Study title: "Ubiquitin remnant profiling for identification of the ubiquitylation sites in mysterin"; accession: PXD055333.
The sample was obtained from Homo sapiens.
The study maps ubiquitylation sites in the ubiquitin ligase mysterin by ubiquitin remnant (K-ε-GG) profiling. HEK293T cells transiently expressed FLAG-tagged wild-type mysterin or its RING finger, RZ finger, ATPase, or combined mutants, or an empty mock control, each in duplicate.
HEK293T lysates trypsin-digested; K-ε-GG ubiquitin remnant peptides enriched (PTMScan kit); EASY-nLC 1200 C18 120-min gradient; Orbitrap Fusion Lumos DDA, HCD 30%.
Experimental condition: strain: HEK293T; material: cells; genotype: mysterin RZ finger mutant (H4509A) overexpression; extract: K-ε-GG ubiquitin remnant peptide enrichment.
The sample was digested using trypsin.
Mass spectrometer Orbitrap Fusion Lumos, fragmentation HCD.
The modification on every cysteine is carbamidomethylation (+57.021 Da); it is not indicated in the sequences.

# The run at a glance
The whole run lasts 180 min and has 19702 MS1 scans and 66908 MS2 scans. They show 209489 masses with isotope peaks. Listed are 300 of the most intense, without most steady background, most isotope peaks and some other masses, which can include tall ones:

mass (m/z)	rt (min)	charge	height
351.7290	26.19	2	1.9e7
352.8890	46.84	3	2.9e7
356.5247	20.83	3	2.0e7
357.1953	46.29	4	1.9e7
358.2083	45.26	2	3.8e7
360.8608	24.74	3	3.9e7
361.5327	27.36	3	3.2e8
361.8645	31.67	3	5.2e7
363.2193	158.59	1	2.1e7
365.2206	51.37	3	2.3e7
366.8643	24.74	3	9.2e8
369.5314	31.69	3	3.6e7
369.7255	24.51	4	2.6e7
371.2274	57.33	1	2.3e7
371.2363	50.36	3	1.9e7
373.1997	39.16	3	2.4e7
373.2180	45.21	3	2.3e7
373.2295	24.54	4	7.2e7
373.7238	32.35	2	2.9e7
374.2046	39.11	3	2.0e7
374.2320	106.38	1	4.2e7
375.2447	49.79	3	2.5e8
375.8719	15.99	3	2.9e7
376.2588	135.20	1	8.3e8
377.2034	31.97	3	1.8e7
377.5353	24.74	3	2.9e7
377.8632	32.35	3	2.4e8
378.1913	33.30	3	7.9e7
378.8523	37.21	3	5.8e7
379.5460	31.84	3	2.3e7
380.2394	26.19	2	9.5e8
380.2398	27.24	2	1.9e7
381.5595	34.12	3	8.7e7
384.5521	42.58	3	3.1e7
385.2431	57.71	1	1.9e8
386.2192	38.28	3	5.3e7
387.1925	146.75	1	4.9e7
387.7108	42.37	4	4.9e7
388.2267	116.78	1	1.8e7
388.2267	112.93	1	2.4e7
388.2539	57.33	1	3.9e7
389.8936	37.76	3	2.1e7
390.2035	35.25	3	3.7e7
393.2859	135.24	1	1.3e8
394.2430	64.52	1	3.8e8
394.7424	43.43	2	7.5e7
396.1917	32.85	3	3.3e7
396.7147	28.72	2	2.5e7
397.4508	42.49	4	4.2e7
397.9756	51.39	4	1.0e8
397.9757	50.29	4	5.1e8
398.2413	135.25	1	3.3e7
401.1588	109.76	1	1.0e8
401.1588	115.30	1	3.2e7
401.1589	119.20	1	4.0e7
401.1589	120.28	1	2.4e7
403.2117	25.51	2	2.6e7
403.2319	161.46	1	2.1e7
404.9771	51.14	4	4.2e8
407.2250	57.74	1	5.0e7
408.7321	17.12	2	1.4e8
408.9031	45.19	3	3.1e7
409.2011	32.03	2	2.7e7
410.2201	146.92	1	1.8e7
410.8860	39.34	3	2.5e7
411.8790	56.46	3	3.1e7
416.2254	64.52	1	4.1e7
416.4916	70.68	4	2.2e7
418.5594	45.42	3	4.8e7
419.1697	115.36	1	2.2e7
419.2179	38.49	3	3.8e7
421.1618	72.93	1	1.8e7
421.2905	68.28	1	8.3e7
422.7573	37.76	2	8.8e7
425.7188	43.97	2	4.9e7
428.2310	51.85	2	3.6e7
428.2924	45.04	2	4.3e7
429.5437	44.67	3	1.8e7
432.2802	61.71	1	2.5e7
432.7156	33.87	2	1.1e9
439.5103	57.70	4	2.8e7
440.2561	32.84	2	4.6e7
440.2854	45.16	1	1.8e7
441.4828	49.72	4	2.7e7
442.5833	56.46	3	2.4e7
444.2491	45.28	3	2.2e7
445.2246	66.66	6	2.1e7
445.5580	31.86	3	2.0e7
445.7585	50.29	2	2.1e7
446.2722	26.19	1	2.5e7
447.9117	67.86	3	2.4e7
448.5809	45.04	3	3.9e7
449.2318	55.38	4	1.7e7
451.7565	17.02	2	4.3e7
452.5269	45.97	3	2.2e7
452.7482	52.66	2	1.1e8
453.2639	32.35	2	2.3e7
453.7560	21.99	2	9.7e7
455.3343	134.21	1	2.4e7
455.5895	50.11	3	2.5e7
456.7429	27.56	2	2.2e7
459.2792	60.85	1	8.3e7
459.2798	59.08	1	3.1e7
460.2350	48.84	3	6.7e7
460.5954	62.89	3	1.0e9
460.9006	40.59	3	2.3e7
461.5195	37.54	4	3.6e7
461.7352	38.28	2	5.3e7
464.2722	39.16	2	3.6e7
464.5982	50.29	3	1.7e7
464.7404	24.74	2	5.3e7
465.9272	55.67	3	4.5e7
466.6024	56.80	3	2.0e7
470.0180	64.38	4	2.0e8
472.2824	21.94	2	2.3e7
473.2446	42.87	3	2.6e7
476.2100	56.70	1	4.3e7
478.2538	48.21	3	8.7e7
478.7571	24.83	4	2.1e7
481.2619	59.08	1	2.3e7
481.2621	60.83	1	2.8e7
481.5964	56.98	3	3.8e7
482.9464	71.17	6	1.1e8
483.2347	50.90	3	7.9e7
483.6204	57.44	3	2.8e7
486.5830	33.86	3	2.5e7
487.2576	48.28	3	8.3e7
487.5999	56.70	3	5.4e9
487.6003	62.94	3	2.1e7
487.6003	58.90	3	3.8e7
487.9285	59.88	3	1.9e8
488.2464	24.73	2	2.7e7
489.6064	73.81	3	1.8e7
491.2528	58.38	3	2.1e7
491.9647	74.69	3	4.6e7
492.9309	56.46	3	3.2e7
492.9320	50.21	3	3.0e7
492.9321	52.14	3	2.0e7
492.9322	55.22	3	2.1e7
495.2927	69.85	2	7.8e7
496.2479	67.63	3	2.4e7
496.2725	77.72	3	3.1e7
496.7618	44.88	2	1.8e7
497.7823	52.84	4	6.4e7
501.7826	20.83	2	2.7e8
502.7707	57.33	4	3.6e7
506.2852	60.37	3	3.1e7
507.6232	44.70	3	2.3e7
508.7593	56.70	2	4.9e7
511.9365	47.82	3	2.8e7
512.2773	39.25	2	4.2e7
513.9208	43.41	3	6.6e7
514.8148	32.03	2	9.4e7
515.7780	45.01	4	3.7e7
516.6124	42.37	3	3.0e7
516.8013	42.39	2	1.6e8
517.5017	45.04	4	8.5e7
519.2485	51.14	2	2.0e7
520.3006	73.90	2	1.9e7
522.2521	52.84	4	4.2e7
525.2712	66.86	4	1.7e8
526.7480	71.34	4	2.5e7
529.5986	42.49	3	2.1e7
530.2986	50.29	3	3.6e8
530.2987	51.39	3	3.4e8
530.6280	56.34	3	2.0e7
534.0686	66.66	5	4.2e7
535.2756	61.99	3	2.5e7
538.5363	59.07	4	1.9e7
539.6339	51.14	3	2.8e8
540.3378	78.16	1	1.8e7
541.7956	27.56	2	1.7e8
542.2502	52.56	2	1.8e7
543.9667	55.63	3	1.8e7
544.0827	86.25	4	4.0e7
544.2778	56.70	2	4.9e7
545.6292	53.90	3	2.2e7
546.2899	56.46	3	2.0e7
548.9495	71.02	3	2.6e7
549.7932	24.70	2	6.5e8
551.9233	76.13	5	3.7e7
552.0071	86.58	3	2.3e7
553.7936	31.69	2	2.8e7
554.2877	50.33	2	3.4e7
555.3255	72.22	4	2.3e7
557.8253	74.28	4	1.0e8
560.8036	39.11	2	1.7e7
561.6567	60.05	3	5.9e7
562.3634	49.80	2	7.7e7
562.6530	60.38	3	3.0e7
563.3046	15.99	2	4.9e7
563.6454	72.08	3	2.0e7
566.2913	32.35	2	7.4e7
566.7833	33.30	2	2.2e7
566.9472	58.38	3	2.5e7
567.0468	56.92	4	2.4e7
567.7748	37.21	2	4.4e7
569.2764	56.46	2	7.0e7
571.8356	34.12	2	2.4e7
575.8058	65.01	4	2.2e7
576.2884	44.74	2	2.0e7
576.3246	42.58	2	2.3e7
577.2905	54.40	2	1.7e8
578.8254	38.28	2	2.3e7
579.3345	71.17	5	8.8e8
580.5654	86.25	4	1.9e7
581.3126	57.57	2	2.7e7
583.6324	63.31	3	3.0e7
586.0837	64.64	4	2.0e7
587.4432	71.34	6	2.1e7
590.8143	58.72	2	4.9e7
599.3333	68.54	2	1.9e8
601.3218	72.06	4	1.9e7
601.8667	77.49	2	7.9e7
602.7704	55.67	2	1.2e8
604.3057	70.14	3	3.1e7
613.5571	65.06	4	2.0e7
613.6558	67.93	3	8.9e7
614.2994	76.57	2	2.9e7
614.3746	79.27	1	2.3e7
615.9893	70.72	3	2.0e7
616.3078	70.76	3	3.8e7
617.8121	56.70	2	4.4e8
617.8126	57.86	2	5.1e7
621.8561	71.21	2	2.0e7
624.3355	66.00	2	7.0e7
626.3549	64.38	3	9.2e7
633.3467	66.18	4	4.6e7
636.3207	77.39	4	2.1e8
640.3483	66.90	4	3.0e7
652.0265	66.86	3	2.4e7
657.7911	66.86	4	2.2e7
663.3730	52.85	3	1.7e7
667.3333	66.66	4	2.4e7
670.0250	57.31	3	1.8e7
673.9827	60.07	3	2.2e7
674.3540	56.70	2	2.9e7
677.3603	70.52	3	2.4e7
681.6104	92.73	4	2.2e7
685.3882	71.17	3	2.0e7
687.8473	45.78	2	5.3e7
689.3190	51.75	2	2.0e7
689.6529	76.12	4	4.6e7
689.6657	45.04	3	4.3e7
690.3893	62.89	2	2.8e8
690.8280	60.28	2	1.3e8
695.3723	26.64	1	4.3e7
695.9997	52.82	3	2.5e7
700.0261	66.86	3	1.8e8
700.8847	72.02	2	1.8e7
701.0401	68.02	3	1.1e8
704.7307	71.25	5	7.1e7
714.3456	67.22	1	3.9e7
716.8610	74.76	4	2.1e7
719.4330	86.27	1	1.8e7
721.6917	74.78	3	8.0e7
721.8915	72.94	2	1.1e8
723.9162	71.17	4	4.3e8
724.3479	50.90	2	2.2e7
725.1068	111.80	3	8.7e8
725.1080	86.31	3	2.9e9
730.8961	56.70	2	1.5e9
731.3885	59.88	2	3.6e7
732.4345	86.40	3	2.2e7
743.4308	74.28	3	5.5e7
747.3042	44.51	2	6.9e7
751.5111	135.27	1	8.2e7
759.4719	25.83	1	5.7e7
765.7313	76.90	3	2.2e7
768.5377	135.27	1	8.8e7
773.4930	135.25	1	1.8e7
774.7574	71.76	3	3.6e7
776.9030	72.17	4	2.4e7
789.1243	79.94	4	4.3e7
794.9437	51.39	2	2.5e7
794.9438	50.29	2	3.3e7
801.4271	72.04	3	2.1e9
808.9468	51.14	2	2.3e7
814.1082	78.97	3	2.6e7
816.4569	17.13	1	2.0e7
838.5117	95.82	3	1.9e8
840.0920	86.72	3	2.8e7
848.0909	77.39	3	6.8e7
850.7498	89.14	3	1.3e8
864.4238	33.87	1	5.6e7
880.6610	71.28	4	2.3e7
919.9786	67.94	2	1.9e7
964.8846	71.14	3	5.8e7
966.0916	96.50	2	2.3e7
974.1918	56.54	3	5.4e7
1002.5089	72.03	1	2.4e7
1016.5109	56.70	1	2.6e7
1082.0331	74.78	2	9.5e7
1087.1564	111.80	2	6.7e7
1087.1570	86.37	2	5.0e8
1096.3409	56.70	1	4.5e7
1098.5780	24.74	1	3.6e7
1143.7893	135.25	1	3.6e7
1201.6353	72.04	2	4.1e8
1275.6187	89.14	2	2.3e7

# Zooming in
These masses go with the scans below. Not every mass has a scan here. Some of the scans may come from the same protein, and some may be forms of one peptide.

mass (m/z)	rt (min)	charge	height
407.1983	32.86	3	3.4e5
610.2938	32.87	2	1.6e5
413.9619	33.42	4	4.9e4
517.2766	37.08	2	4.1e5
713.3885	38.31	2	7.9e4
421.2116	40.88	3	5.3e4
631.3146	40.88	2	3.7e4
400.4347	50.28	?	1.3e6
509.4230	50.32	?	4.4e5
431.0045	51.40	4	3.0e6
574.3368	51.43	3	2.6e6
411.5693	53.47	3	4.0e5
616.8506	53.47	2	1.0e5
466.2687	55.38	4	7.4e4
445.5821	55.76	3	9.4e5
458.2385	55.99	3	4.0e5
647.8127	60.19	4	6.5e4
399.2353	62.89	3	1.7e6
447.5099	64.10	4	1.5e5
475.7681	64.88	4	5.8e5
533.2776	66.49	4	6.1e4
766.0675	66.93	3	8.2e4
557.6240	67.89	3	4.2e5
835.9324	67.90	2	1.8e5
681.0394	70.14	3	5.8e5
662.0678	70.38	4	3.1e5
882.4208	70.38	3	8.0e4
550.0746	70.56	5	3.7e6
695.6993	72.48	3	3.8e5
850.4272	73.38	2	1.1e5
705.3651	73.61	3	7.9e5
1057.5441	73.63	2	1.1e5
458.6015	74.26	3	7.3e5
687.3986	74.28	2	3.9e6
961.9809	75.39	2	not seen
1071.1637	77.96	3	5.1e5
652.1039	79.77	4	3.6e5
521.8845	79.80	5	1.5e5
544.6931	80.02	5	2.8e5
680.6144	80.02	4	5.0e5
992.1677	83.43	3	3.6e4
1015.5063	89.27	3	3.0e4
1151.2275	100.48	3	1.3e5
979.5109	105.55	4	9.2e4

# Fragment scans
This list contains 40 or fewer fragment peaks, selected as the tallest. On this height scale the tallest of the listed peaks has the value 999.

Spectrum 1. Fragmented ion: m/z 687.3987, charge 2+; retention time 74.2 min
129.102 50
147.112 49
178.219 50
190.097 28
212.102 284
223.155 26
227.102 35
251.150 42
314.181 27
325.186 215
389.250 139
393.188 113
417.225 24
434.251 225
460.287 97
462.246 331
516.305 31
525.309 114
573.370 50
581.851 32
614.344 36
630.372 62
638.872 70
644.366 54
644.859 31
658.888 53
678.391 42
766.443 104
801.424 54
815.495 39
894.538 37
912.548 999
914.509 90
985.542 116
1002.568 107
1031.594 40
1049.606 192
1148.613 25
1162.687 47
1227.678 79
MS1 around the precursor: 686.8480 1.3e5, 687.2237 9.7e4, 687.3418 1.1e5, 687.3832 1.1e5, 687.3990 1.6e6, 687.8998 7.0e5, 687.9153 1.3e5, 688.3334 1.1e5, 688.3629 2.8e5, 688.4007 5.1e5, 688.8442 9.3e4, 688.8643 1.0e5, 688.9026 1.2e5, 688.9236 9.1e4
Plausible peptides: {"PNIHPELLAK[+114.0429]K": "99%"}
From: Core histone macro-H2A.1 (MACROH2A1, O75367)
Annotation: 129.102 = y1-18, 147.112 = y1, 212.102 = b2, 223.155 = int IH-28, 227.102 = int PE, 251.150 = int IH, 314.181 = int AK[+114.0429], 325.186 = b3, 389.250 = y2, 434.251 = a4, 460.287 = y3, 462.246 = b4, 516.305 = y8-18^2, 525.309 = y8^2, 573.370 = y4, 581.851 = y9^2, 614.344 = b10^2, 638.872 = y10^2, 678.391 = precursor-18^2, 766.443 = int PELLAK[+114.0429], 801.424 = b7, 815.495 = y6, 894.538 = y7-18, 912.548 = y7, 914.509 = b8, 985.542 = b9, 1031.594 = y8-18, 1049.606 = y8, 1162.687 = y9, 1227.678 = b10

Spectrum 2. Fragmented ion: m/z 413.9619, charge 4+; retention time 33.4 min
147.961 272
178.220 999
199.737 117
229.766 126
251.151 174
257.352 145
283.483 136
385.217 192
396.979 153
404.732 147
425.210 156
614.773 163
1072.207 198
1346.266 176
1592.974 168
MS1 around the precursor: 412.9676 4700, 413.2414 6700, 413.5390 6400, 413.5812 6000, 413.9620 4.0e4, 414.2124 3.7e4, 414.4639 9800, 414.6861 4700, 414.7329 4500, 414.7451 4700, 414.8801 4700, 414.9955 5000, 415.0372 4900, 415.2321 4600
Plausible peptides: {"LHGQLGHGDK[+114.0429]ASYR": "40%"}
From: Serine/threonine-protein kinase Nek9 (NEK9, Q8TD19), if the peptide is right
Annotation: 251.151 = b2, 425.210 = y3

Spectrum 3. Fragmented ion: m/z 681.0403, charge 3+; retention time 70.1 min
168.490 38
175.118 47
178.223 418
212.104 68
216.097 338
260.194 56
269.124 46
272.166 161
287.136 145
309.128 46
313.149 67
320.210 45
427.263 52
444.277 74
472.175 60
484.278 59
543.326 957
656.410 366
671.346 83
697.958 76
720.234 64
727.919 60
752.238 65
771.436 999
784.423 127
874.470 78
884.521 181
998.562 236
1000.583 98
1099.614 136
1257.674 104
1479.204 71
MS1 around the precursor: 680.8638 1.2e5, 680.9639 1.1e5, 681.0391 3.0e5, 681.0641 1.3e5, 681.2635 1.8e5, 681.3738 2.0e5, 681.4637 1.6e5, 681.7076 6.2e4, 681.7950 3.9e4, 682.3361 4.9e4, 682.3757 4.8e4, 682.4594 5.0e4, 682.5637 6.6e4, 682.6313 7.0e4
Plausible peptides: {"TNAAK[+114.0429]ALGTTNIDLPASLR": "99%"}
From: Arginine/serine-rich protein 1 (RSRP1, Q9BUV0)
Annotation: 175.118 = y1, 216.097 = b2, 269.124 = b3-18, 272.166 = y5^2, 287.136 = b3, 427.263 = int K[+114.0429]AL, 543.326 = y5, 656.410 = y6, 671.346 = b6, 771.436 = y7, 784.423 = b7, 884.521 = y8, 998.562 = y9, 1099.614 = y10, 1257.674 = y12

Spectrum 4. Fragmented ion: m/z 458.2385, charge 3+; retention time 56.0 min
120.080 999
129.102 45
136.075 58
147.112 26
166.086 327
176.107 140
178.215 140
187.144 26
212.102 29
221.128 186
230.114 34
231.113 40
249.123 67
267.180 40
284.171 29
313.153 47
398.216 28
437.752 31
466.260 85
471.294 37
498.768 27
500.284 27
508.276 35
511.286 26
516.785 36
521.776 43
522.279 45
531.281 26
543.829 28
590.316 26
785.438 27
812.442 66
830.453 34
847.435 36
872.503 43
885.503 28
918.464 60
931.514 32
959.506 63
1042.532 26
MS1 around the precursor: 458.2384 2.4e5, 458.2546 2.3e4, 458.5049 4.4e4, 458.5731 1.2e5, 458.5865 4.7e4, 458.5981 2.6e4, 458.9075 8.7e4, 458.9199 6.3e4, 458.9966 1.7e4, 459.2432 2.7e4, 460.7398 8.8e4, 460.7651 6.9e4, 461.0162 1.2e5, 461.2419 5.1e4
Plausible peptides: {"FTTK[+114.0429]RPNTFF": "90%"}
From: Large ribosomal subunit protein eL20 (RPL18A, Q02543)
Annotation: 120.080 = imm. F, 166.086 = y1, 212.102 = int PN, 221.128 = a2, 231.113 = b2-18, 249.123 = b2, 313.153 = y2, 521.776 = b8-18^2, 522.279 = b8-18^2 M+1, 931.514 = a7, 959.506 = b7, 1042.532 = b8-18

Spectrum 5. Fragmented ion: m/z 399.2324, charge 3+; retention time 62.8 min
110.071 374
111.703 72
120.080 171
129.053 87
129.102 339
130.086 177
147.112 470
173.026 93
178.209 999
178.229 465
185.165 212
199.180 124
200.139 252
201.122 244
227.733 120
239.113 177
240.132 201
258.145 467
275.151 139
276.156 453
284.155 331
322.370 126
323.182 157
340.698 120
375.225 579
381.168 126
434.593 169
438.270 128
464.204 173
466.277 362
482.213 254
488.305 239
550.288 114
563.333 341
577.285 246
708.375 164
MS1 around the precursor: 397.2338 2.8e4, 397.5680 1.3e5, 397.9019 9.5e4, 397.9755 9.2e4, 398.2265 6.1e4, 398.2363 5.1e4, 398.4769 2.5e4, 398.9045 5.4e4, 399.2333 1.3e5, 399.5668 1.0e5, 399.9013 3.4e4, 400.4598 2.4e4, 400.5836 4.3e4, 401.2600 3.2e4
Plausible peptides: {"GWHTILIVEK": "99%"}
From: Serine/threonine-protein kinase Nek9 (NEK9, Q8TD19)
Annotation: 110.071 = imm. H, 129.102 = y1-18, 130.086 = y1-17, 147.112 = y1, 239.113 = int HT, 258.145 = y2-18, 276.156 = y2, 375.225 = y3, 381.168 = b3, 464.204 = b4-18, 482.213 = b4, 488.305 = y4, 577.285 = b5-18, 708.375 = b6

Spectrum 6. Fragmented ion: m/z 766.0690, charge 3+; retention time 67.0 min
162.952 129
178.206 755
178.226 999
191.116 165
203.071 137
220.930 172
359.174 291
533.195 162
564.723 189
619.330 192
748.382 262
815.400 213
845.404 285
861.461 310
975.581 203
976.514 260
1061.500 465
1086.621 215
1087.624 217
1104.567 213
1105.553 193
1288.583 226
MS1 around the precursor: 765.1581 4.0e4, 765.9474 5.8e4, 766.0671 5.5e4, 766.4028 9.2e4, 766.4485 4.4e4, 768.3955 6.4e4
Plausible peptides: {"ILEAHQNVAQMSLIEAK[+114.0429]MR": "90%"}
From: Fermitin family homolog 2 (FERMT2, Q96AC1)
Annotation: 619.330 = y4, 748.382 = y5, 861.461 = y6, 976.514 = b9, 1104.567 = b10

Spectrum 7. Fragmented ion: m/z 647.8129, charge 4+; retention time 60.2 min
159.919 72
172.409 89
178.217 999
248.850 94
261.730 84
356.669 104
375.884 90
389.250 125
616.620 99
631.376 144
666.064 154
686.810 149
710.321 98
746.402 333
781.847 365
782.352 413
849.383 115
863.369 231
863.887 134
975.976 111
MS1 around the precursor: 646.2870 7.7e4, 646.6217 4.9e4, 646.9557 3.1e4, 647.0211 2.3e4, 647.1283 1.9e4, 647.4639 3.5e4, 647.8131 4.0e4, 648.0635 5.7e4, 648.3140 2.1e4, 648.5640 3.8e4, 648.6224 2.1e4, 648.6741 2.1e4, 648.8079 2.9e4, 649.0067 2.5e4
Plausible peptides: {"ENGVTHPIDYHTTDYVDEIK[+114.0429]K": "55%"}
From: Synaptic vesicle membrane protein VAT-1 homolog (VAT1, Q99536), if the peptide is right
Annotation: 389.250 = y2, 631.376 = y4, 746.402 = y5, 781.847 = b14-18^2, 782.352 = b14-17^2, 863.369 = b15-18^2, 863.887 = b15-17^2, 975.976 = y15^2

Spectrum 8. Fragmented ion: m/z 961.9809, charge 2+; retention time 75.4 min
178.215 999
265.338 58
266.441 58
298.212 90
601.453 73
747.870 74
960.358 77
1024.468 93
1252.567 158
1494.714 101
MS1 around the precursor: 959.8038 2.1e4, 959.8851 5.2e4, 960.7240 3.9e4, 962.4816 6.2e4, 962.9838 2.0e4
Plausible peptides: {"AILMK[+114.0429]DLDAFENETAK": "90%"}
From: Chromodomain-helicase-DNA-binding protein 1-like (CHD1L, Q86WJ1)
Annotation: 298.212 = b3, 747.870 = y12^2, 1024.468 = y9, 1252.567 = y11, 1494.714 = y12

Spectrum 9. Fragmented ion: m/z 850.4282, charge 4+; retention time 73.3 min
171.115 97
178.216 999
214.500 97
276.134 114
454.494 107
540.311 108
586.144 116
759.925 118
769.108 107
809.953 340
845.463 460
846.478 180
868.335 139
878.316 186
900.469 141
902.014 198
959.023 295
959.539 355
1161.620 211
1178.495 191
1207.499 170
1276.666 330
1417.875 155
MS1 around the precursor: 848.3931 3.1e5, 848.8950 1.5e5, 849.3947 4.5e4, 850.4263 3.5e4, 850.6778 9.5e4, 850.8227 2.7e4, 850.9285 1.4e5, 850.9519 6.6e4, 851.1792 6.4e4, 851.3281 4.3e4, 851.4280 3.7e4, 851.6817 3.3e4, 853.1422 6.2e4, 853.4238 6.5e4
Plausible peptides: {"YGEDGLAGESVEFQNLATLKPSNKAFEK[+114.0429]K[+114.0429]": "15%", "YGEDGLAGESVEFQNLATLKPSNK[+114.0429]AFEK[+114.0429]K": "10%", "YGEDGLAGESVEFQNLATLKPSNK[+114.0429]AFEKK[+114.0429]": "10%"}
From: DNA-directed RNA polymerase II subunit RPB1 (POLR2A, P24928), if the peptide is right
Annotation for the first candidate: 276.134 = int FQ, 540.311 = y12^3, 809.953 = y12^2, 845.463 = y13^2, 902.014 = y14^2, 959.023 = y15^2, 1161.620 = y8-18, 1207.499 = b12, 1276.666 = y9

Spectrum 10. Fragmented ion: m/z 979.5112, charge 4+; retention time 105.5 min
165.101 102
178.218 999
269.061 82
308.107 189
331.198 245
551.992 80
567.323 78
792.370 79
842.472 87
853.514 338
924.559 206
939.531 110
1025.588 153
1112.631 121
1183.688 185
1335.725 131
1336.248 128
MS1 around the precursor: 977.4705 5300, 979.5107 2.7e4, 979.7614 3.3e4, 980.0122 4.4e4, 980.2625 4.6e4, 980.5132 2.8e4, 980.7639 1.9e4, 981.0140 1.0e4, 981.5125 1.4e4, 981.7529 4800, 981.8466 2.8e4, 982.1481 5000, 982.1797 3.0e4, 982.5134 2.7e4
Plausible peptides: {"FCSGDLGPEGILPDTHLLDPLLK[+114.0429]EASTAPLAQIPSK": "60%"}
From: Long-chain fatty acid transport protein 1 (SLC27A1, Q6PCB7), if the peptide is right
Annotation: 308.107 = b2, 331.198 = y3, 853.514 = y8, 924.559 = y9, 939.531 = y17^2, 1025.588 = y10, 1112.631 = y11, 1183.688 = y12

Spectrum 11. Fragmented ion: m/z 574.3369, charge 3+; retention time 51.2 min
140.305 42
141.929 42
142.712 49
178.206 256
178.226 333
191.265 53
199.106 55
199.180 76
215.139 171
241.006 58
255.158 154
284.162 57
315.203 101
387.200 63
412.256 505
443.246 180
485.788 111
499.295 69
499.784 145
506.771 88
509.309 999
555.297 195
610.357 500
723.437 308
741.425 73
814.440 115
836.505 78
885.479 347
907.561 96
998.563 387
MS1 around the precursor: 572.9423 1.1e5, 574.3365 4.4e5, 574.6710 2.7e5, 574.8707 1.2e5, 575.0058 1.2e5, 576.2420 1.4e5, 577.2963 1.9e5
Plausible peptides: {"GSK[+114.0429]GKLEAIITPPPAK": "70%", "GSKGK[+114.0429]LEAIITPPPAK": "30%"}
From: Core histone macro-H2A.1 (MACROH2A1, O75367)
Annotation for the first candidate: 199.106 = int TP, 215.139 = int IT, 255.158 = y5^2, 315.203 = y3, 387.200 = b3, 412.256 = y4, 443.246 = b8^2, 499.784 = b9^2, 509.309 = y5, 610.357 = y6, 723.437 = y7, 814.440 = b7, 885.479 = b8, 907.561 = y9, 998.563 = b9

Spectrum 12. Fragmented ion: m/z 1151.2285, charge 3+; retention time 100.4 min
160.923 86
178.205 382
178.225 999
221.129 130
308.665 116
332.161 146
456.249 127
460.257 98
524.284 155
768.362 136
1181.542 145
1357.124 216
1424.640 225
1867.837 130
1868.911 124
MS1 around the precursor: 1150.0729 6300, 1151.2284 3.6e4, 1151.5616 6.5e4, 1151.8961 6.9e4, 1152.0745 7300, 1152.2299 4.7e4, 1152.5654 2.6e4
Plausible peptides: {"TFTYLLGSDAAALLFNSK[+114.0429]NEDLNAEDVYSR": "60%"}
From: Lanosterol 14-alpha demethylase (CYP51A1, Q16850), if the peptide is right
Annotation: 221.129 = a2, 332.161 = b3-18, 524.284 = y4, 768.362 = y6, 1181.542 = y10, 1357.124 = y24^2, 1424.640 = y12, 1867.837 = y15

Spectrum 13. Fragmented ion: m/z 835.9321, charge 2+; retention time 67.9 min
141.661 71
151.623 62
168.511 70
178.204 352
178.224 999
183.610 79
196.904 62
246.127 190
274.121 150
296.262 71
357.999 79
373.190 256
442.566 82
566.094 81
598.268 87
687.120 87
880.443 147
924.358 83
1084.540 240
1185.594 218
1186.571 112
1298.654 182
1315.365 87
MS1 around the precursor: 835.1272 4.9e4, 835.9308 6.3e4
Plausible peptides: {"CLVLTGFGGYDK[+114.0429]VK": "85%", "CLVLTGFGGYDKVK[+114.0429]": "5%"}
From: Synaptic vesicle membrane protein VAT-1 homolog (VAT1, Q99536)
Annotation for the first candidate: 246.127 = a2, 274.121 = b2, 373.190 = b3, 880.443 = y7, 1084.540 = y9, 1185.594 = y10, 1298.654 = y11

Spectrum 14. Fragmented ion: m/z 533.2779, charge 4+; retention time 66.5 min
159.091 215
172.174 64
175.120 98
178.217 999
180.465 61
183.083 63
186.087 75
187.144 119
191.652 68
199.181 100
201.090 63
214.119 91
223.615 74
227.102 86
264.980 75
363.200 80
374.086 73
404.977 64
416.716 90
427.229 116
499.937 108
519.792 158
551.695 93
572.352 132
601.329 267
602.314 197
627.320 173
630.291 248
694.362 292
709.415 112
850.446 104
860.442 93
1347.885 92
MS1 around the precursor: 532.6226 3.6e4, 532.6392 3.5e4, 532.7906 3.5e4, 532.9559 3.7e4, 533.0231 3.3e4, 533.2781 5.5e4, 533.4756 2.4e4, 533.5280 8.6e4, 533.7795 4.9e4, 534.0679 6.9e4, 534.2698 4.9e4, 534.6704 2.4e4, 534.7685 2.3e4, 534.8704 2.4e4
Plausible peptides: {"HTLDYIWYSK[+114.0429]HALNVR": "90%"}
From: Nocturnin (NOCT, Q9UK39)
Annotation: 159.091 = imm. W, 175.120 = y1, 519.792 = y8^2, 572.352 = y5, 601.329 = y9^2, 630.291 = b5, 694.362 = y10^2, 709.415 = y6

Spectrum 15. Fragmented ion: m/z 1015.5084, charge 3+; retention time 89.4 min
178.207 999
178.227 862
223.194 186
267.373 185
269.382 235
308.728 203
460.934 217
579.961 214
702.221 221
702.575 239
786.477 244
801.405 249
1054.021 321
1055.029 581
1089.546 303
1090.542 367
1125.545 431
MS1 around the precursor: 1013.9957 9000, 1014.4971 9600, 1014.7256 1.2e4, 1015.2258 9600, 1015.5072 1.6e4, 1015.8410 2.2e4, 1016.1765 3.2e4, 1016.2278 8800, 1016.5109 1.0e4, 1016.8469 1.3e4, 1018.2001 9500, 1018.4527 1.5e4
Plausible peptides: {"FMQTFVLAPEGSVANK[+114.0429]FYVHNDIFR": "60%"}
From: Ras GTPase-activating protein-binding protein 1 (G3BP1, Q13283), if the peptide is right
Annotation: 801.405 = y6, 1054.021 = y17^2, 1089.546 = y18^2

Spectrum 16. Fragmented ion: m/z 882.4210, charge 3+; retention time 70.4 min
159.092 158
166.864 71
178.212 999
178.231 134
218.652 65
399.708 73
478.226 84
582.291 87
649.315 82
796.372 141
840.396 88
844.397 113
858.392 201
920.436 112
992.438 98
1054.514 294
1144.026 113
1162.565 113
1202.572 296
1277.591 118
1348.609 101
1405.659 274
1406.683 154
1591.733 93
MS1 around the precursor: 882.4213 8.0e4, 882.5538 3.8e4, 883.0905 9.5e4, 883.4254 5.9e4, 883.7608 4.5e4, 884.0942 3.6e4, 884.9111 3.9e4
Plausible peptides: {"FVIHCNSPVWGADK[+114.0429]CEELLEK": "90%"}
From: Core histone macro-H2A.1 (MACROH2A1, O75367)
Annotation: 159.092 = imm. W, 478.226 = b8^2, 649.315 = b11^2, 796.372 = y12^2, 858.392 = b7, 920.436 = y7, 1054.514 = b9, 1162.565 = y8, 1277.591 = y9, 1405.659 = y11, 1591.733 = y12

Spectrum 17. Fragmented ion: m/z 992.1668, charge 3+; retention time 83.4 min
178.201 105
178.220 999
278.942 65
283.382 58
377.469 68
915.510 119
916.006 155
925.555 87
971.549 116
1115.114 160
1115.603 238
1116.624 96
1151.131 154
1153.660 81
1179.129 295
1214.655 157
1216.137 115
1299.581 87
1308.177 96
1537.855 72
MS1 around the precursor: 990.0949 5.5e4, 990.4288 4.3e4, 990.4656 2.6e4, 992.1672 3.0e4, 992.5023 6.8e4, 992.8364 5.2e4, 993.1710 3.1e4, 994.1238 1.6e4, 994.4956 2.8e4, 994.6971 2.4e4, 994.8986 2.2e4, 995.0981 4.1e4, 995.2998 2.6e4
Plausible peptides: {"GDSTGEAGAGGGVEPSLEHLLDIQGLPK[+114.0429]R": "60%"}
From: Transmembrane and ubiquitin-like domain-containing protein 2 (TMUB2, Q71RG4), if the peptide is right
Annotation: 915.510 = y15^2, 916.006 = y15^2 M+1, 925.555 = y7, 1115.114 = y20^2, 1153.660 = y9, 1179.129 = y22^2, 1214.655 = y23^2

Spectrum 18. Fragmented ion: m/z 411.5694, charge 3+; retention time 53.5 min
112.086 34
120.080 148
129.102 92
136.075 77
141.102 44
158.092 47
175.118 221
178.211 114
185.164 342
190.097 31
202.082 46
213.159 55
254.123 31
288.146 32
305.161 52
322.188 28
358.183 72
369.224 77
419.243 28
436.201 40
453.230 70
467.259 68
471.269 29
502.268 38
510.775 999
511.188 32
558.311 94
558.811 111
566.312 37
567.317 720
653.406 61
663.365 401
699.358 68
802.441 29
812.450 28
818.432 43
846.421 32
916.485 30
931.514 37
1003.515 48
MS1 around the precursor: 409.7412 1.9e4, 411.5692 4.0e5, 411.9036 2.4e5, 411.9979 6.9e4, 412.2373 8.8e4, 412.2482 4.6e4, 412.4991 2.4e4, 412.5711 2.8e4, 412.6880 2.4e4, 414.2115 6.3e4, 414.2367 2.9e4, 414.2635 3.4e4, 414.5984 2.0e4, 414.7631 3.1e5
Plausible peptides: {"VLSNRPIMFR": "99%"}
From: Ras GTPase-activating protein-binding protein 1 (G3BP1, Q13283)
Annotation: 112.086 = imm. R-17, 120.080 = imm. F, 158.092 = y1-17, 175.118 = y1, 185.164 = a2, 202.082 = int SN, 213.159 = b2, 305.161 = y2-17, 322.188 = y2, 358.183 = int SNR, 436.201 = y3-17, 453.230 = y3, 467.259 = y7^2, 471.269 = int LSNR, 510.775 = y8^2, 558.311 = y9-18^2, 558.811 = y9-18^2 M+1, 566.312 = y4, 567.317 = y9^2, 663.365 = y5, 802.441 = y6-17, 916.485 = y7-17, 1003.515 = y8-17

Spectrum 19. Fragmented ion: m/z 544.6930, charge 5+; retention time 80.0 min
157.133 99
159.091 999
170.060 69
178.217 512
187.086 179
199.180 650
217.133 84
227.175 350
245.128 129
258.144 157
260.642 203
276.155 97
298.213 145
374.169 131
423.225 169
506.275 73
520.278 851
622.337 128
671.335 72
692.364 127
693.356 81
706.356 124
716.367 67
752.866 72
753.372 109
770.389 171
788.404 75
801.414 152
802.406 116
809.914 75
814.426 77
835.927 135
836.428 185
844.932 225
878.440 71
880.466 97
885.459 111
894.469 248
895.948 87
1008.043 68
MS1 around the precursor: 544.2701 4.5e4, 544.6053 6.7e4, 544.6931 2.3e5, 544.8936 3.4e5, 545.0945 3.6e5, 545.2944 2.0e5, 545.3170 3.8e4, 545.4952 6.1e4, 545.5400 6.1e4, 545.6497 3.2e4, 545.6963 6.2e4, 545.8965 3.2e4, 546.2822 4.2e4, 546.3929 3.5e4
Plausible peptides: {"LLALYNQGHIK[+114.0429]PHIDSVWPFEK": "90%"}
From: Synaptic vesicle membrane protein VAT-1 homolog (VAT1, Q99536)
Annotation: 159.091 = imm. W, 199.180 = a2, 217.133 = int PF-28, 227.175 = b2, 245.128 = int PF, 258.144 = y2-18, 260.642 = y4^2, 276.155 = y2, 298.213 = b3, 374.169 = int PFE, 423.225 = y3, 520.278 = y4, 706.356 = y5, 770.389 = y18^3, 788.404 = y6-17

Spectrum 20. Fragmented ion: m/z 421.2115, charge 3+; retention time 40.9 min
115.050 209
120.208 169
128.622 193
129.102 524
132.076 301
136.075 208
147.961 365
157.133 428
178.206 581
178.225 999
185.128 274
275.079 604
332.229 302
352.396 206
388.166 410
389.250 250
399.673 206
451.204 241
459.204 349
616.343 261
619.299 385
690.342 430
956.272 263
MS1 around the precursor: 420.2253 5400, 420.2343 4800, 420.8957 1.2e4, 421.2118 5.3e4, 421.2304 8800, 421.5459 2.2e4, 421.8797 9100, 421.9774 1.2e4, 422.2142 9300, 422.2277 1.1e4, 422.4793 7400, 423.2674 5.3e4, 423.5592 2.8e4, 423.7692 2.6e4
Plausible peptides: {"NCLALADDK[+114.0429]K": "98%"}
From: Core histone macro-H2A.1 (MACROH2A1, O75367)
Annotation: 129.102 = y1-18, 275.079 = b2, 388.166 = b3, 389.250 = y2, 459.204 = b4, 619.299 = y4, 690.342 = y5

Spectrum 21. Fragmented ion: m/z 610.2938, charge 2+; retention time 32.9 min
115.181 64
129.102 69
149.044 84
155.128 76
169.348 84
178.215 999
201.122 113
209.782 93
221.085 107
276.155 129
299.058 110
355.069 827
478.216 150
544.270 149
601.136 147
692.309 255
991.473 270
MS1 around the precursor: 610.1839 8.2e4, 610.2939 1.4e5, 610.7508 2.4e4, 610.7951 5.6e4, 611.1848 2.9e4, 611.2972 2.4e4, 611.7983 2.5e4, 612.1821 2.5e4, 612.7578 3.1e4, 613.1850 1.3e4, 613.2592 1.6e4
Plausible peptides: {"EVGK[+114.0429]DVSDEK": "90%"}
From: Citrate synthase, mitochondrial (CS, O75390)
Annotation: 129.102 = y1-18, 201.122 = a2, 276.155 = y2, 478.216 = y4, 544.270 = int K[+114.0429]DVS, 692.309 = y6, 991.473 = y8

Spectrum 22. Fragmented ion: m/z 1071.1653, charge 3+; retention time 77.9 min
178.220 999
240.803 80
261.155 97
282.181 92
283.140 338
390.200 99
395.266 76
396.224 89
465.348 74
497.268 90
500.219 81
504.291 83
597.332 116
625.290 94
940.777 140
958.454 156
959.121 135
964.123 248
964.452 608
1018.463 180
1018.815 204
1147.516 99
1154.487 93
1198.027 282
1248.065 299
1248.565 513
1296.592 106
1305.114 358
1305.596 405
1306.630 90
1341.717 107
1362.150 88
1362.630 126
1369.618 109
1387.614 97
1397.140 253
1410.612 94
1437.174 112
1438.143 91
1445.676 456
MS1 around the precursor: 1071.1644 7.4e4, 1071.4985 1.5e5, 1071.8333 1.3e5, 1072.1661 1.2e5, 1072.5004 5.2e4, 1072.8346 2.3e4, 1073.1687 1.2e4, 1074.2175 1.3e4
Plausible peptides: no peptide assigned

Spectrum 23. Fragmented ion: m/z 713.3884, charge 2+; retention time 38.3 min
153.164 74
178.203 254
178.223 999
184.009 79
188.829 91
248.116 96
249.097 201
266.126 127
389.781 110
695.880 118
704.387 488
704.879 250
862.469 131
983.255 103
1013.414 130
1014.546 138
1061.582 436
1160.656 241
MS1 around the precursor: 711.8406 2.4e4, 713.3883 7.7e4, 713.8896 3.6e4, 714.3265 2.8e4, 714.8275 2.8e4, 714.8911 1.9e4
Plausible peptides: {"QHVSIIEK[+114.0429]ETK": "45%", "QHVSIIEKETK[+114.0429]": "10%"}
From: Lanosterol 14-alpha demethylase (CYP51A1, Q16850), if the peptide is right
Annotation for the first candidate: 248.116 = b2-18, 249.097 = b2-17, 266.126 = b2, 704.387 = precursor-18^2, 704.879 = precursor-17^2, 1061.582 = y8, 1160.656 = y9

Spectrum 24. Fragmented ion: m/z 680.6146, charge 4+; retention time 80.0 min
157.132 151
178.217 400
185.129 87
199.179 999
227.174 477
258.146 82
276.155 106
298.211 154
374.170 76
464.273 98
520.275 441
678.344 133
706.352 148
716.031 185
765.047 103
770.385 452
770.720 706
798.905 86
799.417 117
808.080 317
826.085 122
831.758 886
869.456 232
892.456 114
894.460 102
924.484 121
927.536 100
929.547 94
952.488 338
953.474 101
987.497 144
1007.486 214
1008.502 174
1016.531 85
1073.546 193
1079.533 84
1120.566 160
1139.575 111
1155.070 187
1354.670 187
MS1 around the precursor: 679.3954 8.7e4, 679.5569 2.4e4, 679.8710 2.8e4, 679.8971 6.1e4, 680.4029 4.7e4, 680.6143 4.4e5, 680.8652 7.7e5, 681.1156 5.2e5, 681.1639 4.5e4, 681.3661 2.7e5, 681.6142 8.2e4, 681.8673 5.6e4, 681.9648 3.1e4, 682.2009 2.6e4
The same neutral mass as scan 19, in a different charge state and at about the same time. Recurring here: that scan's b2, b3, y2, y4, y5 and y18^3.
Plausible peptides: {"LLALYNQGHIK[+114.0429]PHIDSVWPFEK": "99%"}
From: Synaptic vesicle membrane protein VAT-1 homolog (VAT1, Q99536)
Annotation: 157.132 = int LA-28, 185.129 = int LA, 199.179 = a2, 227.174 = b2, 258.146 = y2-18, 276.155 = y2, 298.211 = b3, 374.170 = int PFE, 520.275 = y4, 706.352 = y5, 716.031 = y17^3, 770.385 = y18^3, 770.720 = y18^3 M+1, 798.905 = y12^2, 808.080 = y19^3, 831.758 = y20^3, 869.456 = y21^3, 892.456 = y7, 952.488 = y15^2, 1007.486 = y8, 1016.531 = y16^2, 1073.546 = y17^2, 1120.566 = y9, 1155.070 = y18^2, 1354.670 = y11

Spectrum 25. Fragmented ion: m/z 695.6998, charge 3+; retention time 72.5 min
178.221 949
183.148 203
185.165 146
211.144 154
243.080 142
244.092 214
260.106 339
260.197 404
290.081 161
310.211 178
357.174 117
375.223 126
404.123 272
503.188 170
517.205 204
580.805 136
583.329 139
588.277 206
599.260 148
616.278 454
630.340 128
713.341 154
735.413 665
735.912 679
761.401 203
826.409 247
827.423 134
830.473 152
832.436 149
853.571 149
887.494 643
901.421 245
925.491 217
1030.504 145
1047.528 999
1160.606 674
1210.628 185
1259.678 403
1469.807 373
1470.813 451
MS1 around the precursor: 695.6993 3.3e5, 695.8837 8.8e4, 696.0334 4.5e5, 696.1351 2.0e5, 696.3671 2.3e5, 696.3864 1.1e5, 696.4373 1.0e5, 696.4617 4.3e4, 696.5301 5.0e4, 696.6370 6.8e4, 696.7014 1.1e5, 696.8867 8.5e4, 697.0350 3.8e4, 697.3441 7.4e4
Plausible peptides: {"VCENIPIVLCGNK[+114.0429]VDIK": "99%"}
From: GTP-binding nuclear protein Ran (RAN, P62826)
Annotation: 183.148 = int IP-28, 211.144 = int IP, 244.092 = int EN, 260.106 = b2, 260.197 = y2, 290.081 = int CE, 310.211 = int PIV, 357.174 = int ENI, 375.223 = y3, 404.123 = int CEN, 503.188 = b4, 517.205 = int CENI, 580.805 = y9^2, 583.329 = int PIVLC, 588.277 = a5, 599.260 = b5-17, 616.278 = b5, 630.340 = y10^2, 713.341 = b6, 735.413 = y12^2, 735.912 = y12^2 M+1, 826.409 = b7, 830.473 = y6, 887.494 = y7, 925.491 = b8, 1030.504 = y8-17, 1047.528 = y8, 1160.606 = y9, 1259.678 = y10, 1469.807 = y12, 1470.813 = y12 M+1

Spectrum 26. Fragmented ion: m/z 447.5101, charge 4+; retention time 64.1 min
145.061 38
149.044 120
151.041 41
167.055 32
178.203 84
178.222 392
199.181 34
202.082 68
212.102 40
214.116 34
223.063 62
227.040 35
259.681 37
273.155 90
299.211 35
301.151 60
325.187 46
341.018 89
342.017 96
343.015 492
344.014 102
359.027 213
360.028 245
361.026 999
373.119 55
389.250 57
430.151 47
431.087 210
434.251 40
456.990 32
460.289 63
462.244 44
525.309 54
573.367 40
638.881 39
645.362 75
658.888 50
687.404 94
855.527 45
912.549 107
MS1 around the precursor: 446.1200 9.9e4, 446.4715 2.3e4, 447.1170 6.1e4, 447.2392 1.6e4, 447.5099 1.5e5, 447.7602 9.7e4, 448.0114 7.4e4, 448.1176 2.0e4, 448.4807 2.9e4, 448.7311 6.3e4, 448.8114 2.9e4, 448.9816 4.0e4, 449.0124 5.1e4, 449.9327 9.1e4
Compared with scan 1, the neutral mass is about 413.23 Da heavier. The peaks in common include that scan's y2, y3, y4, y7, y8^2 and y10^2.
Plausible peptides: {"SGGVLPNIHPELLAK[+114.0429]K": "80%", "SGGVLPNIHPELLAKK[+114.0429]": "5%"}
From: Core histone macro-H2A.1 (MACROH2A1, O75367)
Annotation for the first candidate: 145.061 = b2, 202.082 = b3, 273.155 = a4, 301.151 = b4, 389.250 = y2, 460.289 = y3, 525.309 = y8^2, 573.367 = y4, 638.881 = y10^2, 687.404 = y11^2, 912.549 = y7

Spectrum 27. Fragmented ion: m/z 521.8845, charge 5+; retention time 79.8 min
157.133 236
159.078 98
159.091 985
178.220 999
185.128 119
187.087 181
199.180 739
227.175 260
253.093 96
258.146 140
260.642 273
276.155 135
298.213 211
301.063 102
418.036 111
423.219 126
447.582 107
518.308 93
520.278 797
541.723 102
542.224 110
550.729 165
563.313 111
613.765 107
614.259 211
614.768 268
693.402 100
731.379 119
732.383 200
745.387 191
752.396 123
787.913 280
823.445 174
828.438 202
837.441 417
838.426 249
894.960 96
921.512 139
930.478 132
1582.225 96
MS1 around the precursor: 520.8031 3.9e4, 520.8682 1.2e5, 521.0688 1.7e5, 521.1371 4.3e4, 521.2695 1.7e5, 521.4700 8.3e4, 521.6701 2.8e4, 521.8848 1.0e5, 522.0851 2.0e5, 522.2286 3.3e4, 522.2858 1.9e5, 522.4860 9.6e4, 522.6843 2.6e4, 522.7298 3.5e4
Relative to scan 19, the neutral mass is about 114.04 Da lighter. Shared peaks include that scan's b2, b3, y2, y3, y4 and y4^2. Shifted by that mass, divided by the ion's charge: scan 19's y18^3 to 732.383.
Plausible peptides: {"LLALYNQGHIKPHIDSVWPFEK": "90%"}
From: Synaptic vesicle membrane protein VAT-1 homolog (VAT1, Q99536)
Annotation: 157.133 = int LA-28, 159.091 = imm. W, 185.128 = int LA, 199.180 = a2, 227.175 = b2, 258.146 = y2-18, 260.642 = y4^2, 276.155 = y2, 298.213 = b3, 423.219 = y3, 520.278 = y4, 732.383 = y18^3

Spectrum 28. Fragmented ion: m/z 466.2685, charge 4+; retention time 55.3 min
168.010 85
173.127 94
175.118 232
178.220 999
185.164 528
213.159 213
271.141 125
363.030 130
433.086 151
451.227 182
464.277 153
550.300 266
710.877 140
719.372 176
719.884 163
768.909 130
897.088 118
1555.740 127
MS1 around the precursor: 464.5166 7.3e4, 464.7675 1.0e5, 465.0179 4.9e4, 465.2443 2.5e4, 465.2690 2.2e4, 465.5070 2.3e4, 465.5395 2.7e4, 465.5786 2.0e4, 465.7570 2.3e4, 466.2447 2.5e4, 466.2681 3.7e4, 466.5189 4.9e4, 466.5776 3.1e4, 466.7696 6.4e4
Plausible peptides: {"LVLVGDGGTGK[+114.0429]TTFVKR": "45%", "LVLVGDGGTGKTTFVK[+114.0429]R": "40%"}
From: GTP-binding nuclear protein Ran (RAN, P62826)
Annotation for the first candidate: 175.118 = y1, 185.164 = a2, 213.159 = b2, 719.372 = y13^2, 768.909 = y14^2

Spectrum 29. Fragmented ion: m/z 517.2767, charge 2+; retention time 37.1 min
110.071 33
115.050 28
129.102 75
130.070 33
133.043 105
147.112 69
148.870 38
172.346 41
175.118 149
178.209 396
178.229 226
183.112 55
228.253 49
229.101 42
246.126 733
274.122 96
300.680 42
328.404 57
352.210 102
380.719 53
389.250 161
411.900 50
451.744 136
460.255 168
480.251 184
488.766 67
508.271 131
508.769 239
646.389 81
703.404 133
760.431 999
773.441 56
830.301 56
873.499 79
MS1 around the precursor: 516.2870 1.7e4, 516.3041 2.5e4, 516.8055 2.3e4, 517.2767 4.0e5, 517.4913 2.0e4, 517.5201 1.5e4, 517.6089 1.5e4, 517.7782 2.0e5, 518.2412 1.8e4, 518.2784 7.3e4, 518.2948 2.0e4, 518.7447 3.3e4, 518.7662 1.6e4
Plausible peptides: {"CIK[+114.0429]ETLR": "85%"}
From: Lanosterol 14-alpha demethylase (CYP51A1, Q16850)
Annotation: 133.043 = a1, 175.118 = y1, 246.126 = a2, 274.122 = b2, 380.719 = y5^2, 389.250 = y3, 508.271 = precursor-18^2, 760.431 = y5

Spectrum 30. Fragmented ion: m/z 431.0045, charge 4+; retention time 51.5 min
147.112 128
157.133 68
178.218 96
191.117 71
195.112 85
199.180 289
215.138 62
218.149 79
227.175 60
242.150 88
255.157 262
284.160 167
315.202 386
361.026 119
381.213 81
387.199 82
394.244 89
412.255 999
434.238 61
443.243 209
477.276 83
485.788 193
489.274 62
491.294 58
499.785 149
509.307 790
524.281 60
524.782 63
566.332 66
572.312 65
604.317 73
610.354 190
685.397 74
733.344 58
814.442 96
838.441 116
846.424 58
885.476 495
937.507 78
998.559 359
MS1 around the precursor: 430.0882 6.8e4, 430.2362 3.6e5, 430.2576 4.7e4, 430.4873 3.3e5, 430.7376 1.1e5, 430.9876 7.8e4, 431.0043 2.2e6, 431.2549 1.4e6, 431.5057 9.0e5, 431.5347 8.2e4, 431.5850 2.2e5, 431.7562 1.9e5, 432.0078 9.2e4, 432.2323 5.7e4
Plausible peptides: {"GSK[+114.0429]GKLEAIITPPPAK": "65%", "GSKGK[+114.0429]LEAIITPPPAK": "30%"}
From: Core histone macro-H2A.1 (MACROH2A1, O75367)
Annotation for the first candidate: 147.112 = y1, 195.112 = int PP, 199.180 = int II-28, 215.138 = int IT, 218.149 = y2, 227.175 = int II, 255.157 = y5^2, 315.202 = y3, 387.199 = b3, 394.244 = y4-18, 412.255 = y4, 434.238 = b8-18^2, 443.243 = b8^2, 499.785 = b9^2, 509.307 = y5, 572.312 = b5, 610.354 = y6, 685.397 = b6, 814.442 = b7, 885.476 = b8, 998.559 = b9

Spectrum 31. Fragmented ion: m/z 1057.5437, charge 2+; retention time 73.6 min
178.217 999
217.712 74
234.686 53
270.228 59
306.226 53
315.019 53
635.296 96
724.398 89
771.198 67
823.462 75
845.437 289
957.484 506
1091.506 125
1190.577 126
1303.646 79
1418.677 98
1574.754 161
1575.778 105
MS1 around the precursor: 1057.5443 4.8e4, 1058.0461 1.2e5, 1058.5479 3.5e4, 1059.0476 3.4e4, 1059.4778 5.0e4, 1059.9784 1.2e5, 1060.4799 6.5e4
Plausible peptides: {"ISPK[+114.0429]GVDIVMDPLGGSDTAK": "90%"}
From: Synaptic vesicle membrane protein VAT-1 homolog (VAT1, Q99536)
Annotation: 635.296 = y7, 724.398 = int PK[+114.0429]GVDI, 845.437 = y9, 957.484 = y18^2, 1091.506 = y11, 1190.577 = y12, 1303.646 = y13, 1418.677 = y14, 1574.754 = y16

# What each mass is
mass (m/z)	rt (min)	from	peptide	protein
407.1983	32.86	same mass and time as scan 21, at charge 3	EVGK[+114.0429]DVSDEK	CS
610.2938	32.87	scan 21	EVGK[+114.0429]DVSDEK	CS
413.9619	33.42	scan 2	LHGQLGHGDK[+114.0429]ASYR (only a guess)	NEK9, if the peptide is right
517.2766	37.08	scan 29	CIK[+114.0429]ETLR	CYP51A1
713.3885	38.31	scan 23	QHVSIIEK[+114.0429]ETK (only a guess)	CYP51A1, if the peptide is right
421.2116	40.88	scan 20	NCLALADDK[+114.0429]K	MACROH2A1
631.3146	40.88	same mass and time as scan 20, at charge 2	NCLALADDK[+114.0429]K	MACROH2A1
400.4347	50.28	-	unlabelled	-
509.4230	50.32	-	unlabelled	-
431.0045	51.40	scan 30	GSK[+114.0429]GKLEAIITPPPAK (site uncertain)	MACROH2A1
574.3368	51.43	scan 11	GSK[+114.0429]GKLEAIITPPPAK (site uncertain)	MACROH2A1
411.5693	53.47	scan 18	VLSNRPIMFR	G3BP1
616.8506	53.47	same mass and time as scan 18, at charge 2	VLSNRPIMFR	G3BP1
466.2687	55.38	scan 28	LVLVGDGGTGK[+114.0429]TTFVKR (site uncertain)	RAN
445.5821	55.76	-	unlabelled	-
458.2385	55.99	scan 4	FTTK[+114.0429]RPNTFF	RPL18A
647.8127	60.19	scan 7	ENGVTHPIDYHTTDYVDEIK[+114.0429]K (uncertain)	VAT1, if the peptide is right
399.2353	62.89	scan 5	GWHTILIVEK	NEK9
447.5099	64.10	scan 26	SGGVLPNIHPELLAK[+114.0429]K (site uncertain)	MACROH2A1
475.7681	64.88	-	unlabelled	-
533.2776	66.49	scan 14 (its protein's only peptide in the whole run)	HTLDYIWYSK[+114.0429]HALNVR	NOCT (rests on one peptide)
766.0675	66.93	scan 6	ILEAHQNVAQMSLIEAK[+114.0429]MR	FERMT2
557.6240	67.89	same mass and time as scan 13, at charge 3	CLVLTGFGGYDK[+114.0429]VK (site uncertain)	VAT1
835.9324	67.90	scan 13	CLVLTGFGGYDK[+114.0429]VK (site uncertain)	VAT1
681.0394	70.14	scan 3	TNAAK[+114.0429]ALGTTNIDLPASLR	RSRP1
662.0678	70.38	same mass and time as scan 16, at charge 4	FVIHCNSPVWGADK[+114.0429]CEELLEK	MACROH2A1
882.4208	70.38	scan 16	FVIHCNSPVWGADK[+114.0429]CEELLEK	MACROH2A1
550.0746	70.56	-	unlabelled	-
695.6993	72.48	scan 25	VCENIPIVLCGNK[+114.0429]VDIK	RAN
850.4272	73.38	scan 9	YGEDGLAGESVEFQNLATLKPSNKAFEK[+114.0429]K[+114.0429] (only a guess)	POLR2A, if the peptide is right
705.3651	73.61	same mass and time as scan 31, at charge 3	ISPK[+114.0429]GVDIVMDPLGGSDTAK	VAT1
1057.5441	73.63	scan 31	ISPK[+114.0429]GVDIVMDPLGGSDTAK	VAT1
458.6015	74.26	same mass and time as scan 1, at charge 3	PNIHPELLAK[+114.0429]K	MACROH2A1
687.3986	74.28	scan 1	PNIHPELLAK[+114.0429]K	MACROH2A1
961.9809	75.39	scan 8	AILMK[+114.0429]DLDAFENETAK	CHD1L
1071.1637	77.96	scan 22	unlabelled	-
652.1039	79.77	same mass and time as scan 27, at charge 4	LLALYNQGHIKPHIDSVWPFEK	VAT1
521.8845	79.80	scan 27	LLALYNQGHIKPHIDSVWPFEK	VAT1
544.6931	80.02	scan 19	LLALYNQGHIK[+114.0429]PHIDSVWPFEK	VAT1
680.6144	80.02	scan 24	LLALYNQGHIK[+114.0429]PHIDSVWPFEK	VAT1
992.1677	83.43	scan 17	GDSTGEAGAGGGVEPSLEHLLDIQGLPK[+114.0429]R (uncertain)	TMUB2, if the peptide is right
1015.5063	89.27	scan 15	FMQTFVLAPEGSVANK[+114.0429]FYVHNDIFR (uncertain)	G3BP1, if the peptide is right
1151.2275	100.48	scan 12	TFTYLLGSDAAALLFNSK[+114.0429]NEDLNAEDVYSR (uncertain)	CYP51A1, if the peptide is right
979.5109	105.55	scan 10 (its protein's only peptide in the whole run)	FCSGDLGPEGILPDTHLLDPLLK[+114.0429]EASTAPLAQIPSK (uncertain)	SLC27A1, if the peptide is right (rests on one peptide)

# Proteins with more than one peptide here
- Scans 1, 11, 16, 20, 26 and 30: 5 peptides of Core histone macro-H2A.1 (MACROH2A1, O75367). These scans cover residues 102-117, 119-134, 269-289 and 293-302 of its 369 residues.
- Scans 13, 19, 24, 27 and 31: 3 peptides of Synaptic vesicle membrane protein VAT-1 homolog (VAT1, Q99536). These scans cover residues 50-63, 252-271 and 345-366 of its 393 residues. Scan 7 may belong here too.
- Scans 25 and 28: 2 peptides of GTP-binding nuclear protein Ran (RAN, P62826). These scans cover residues 13-29 and 111-127 of its 216 residues.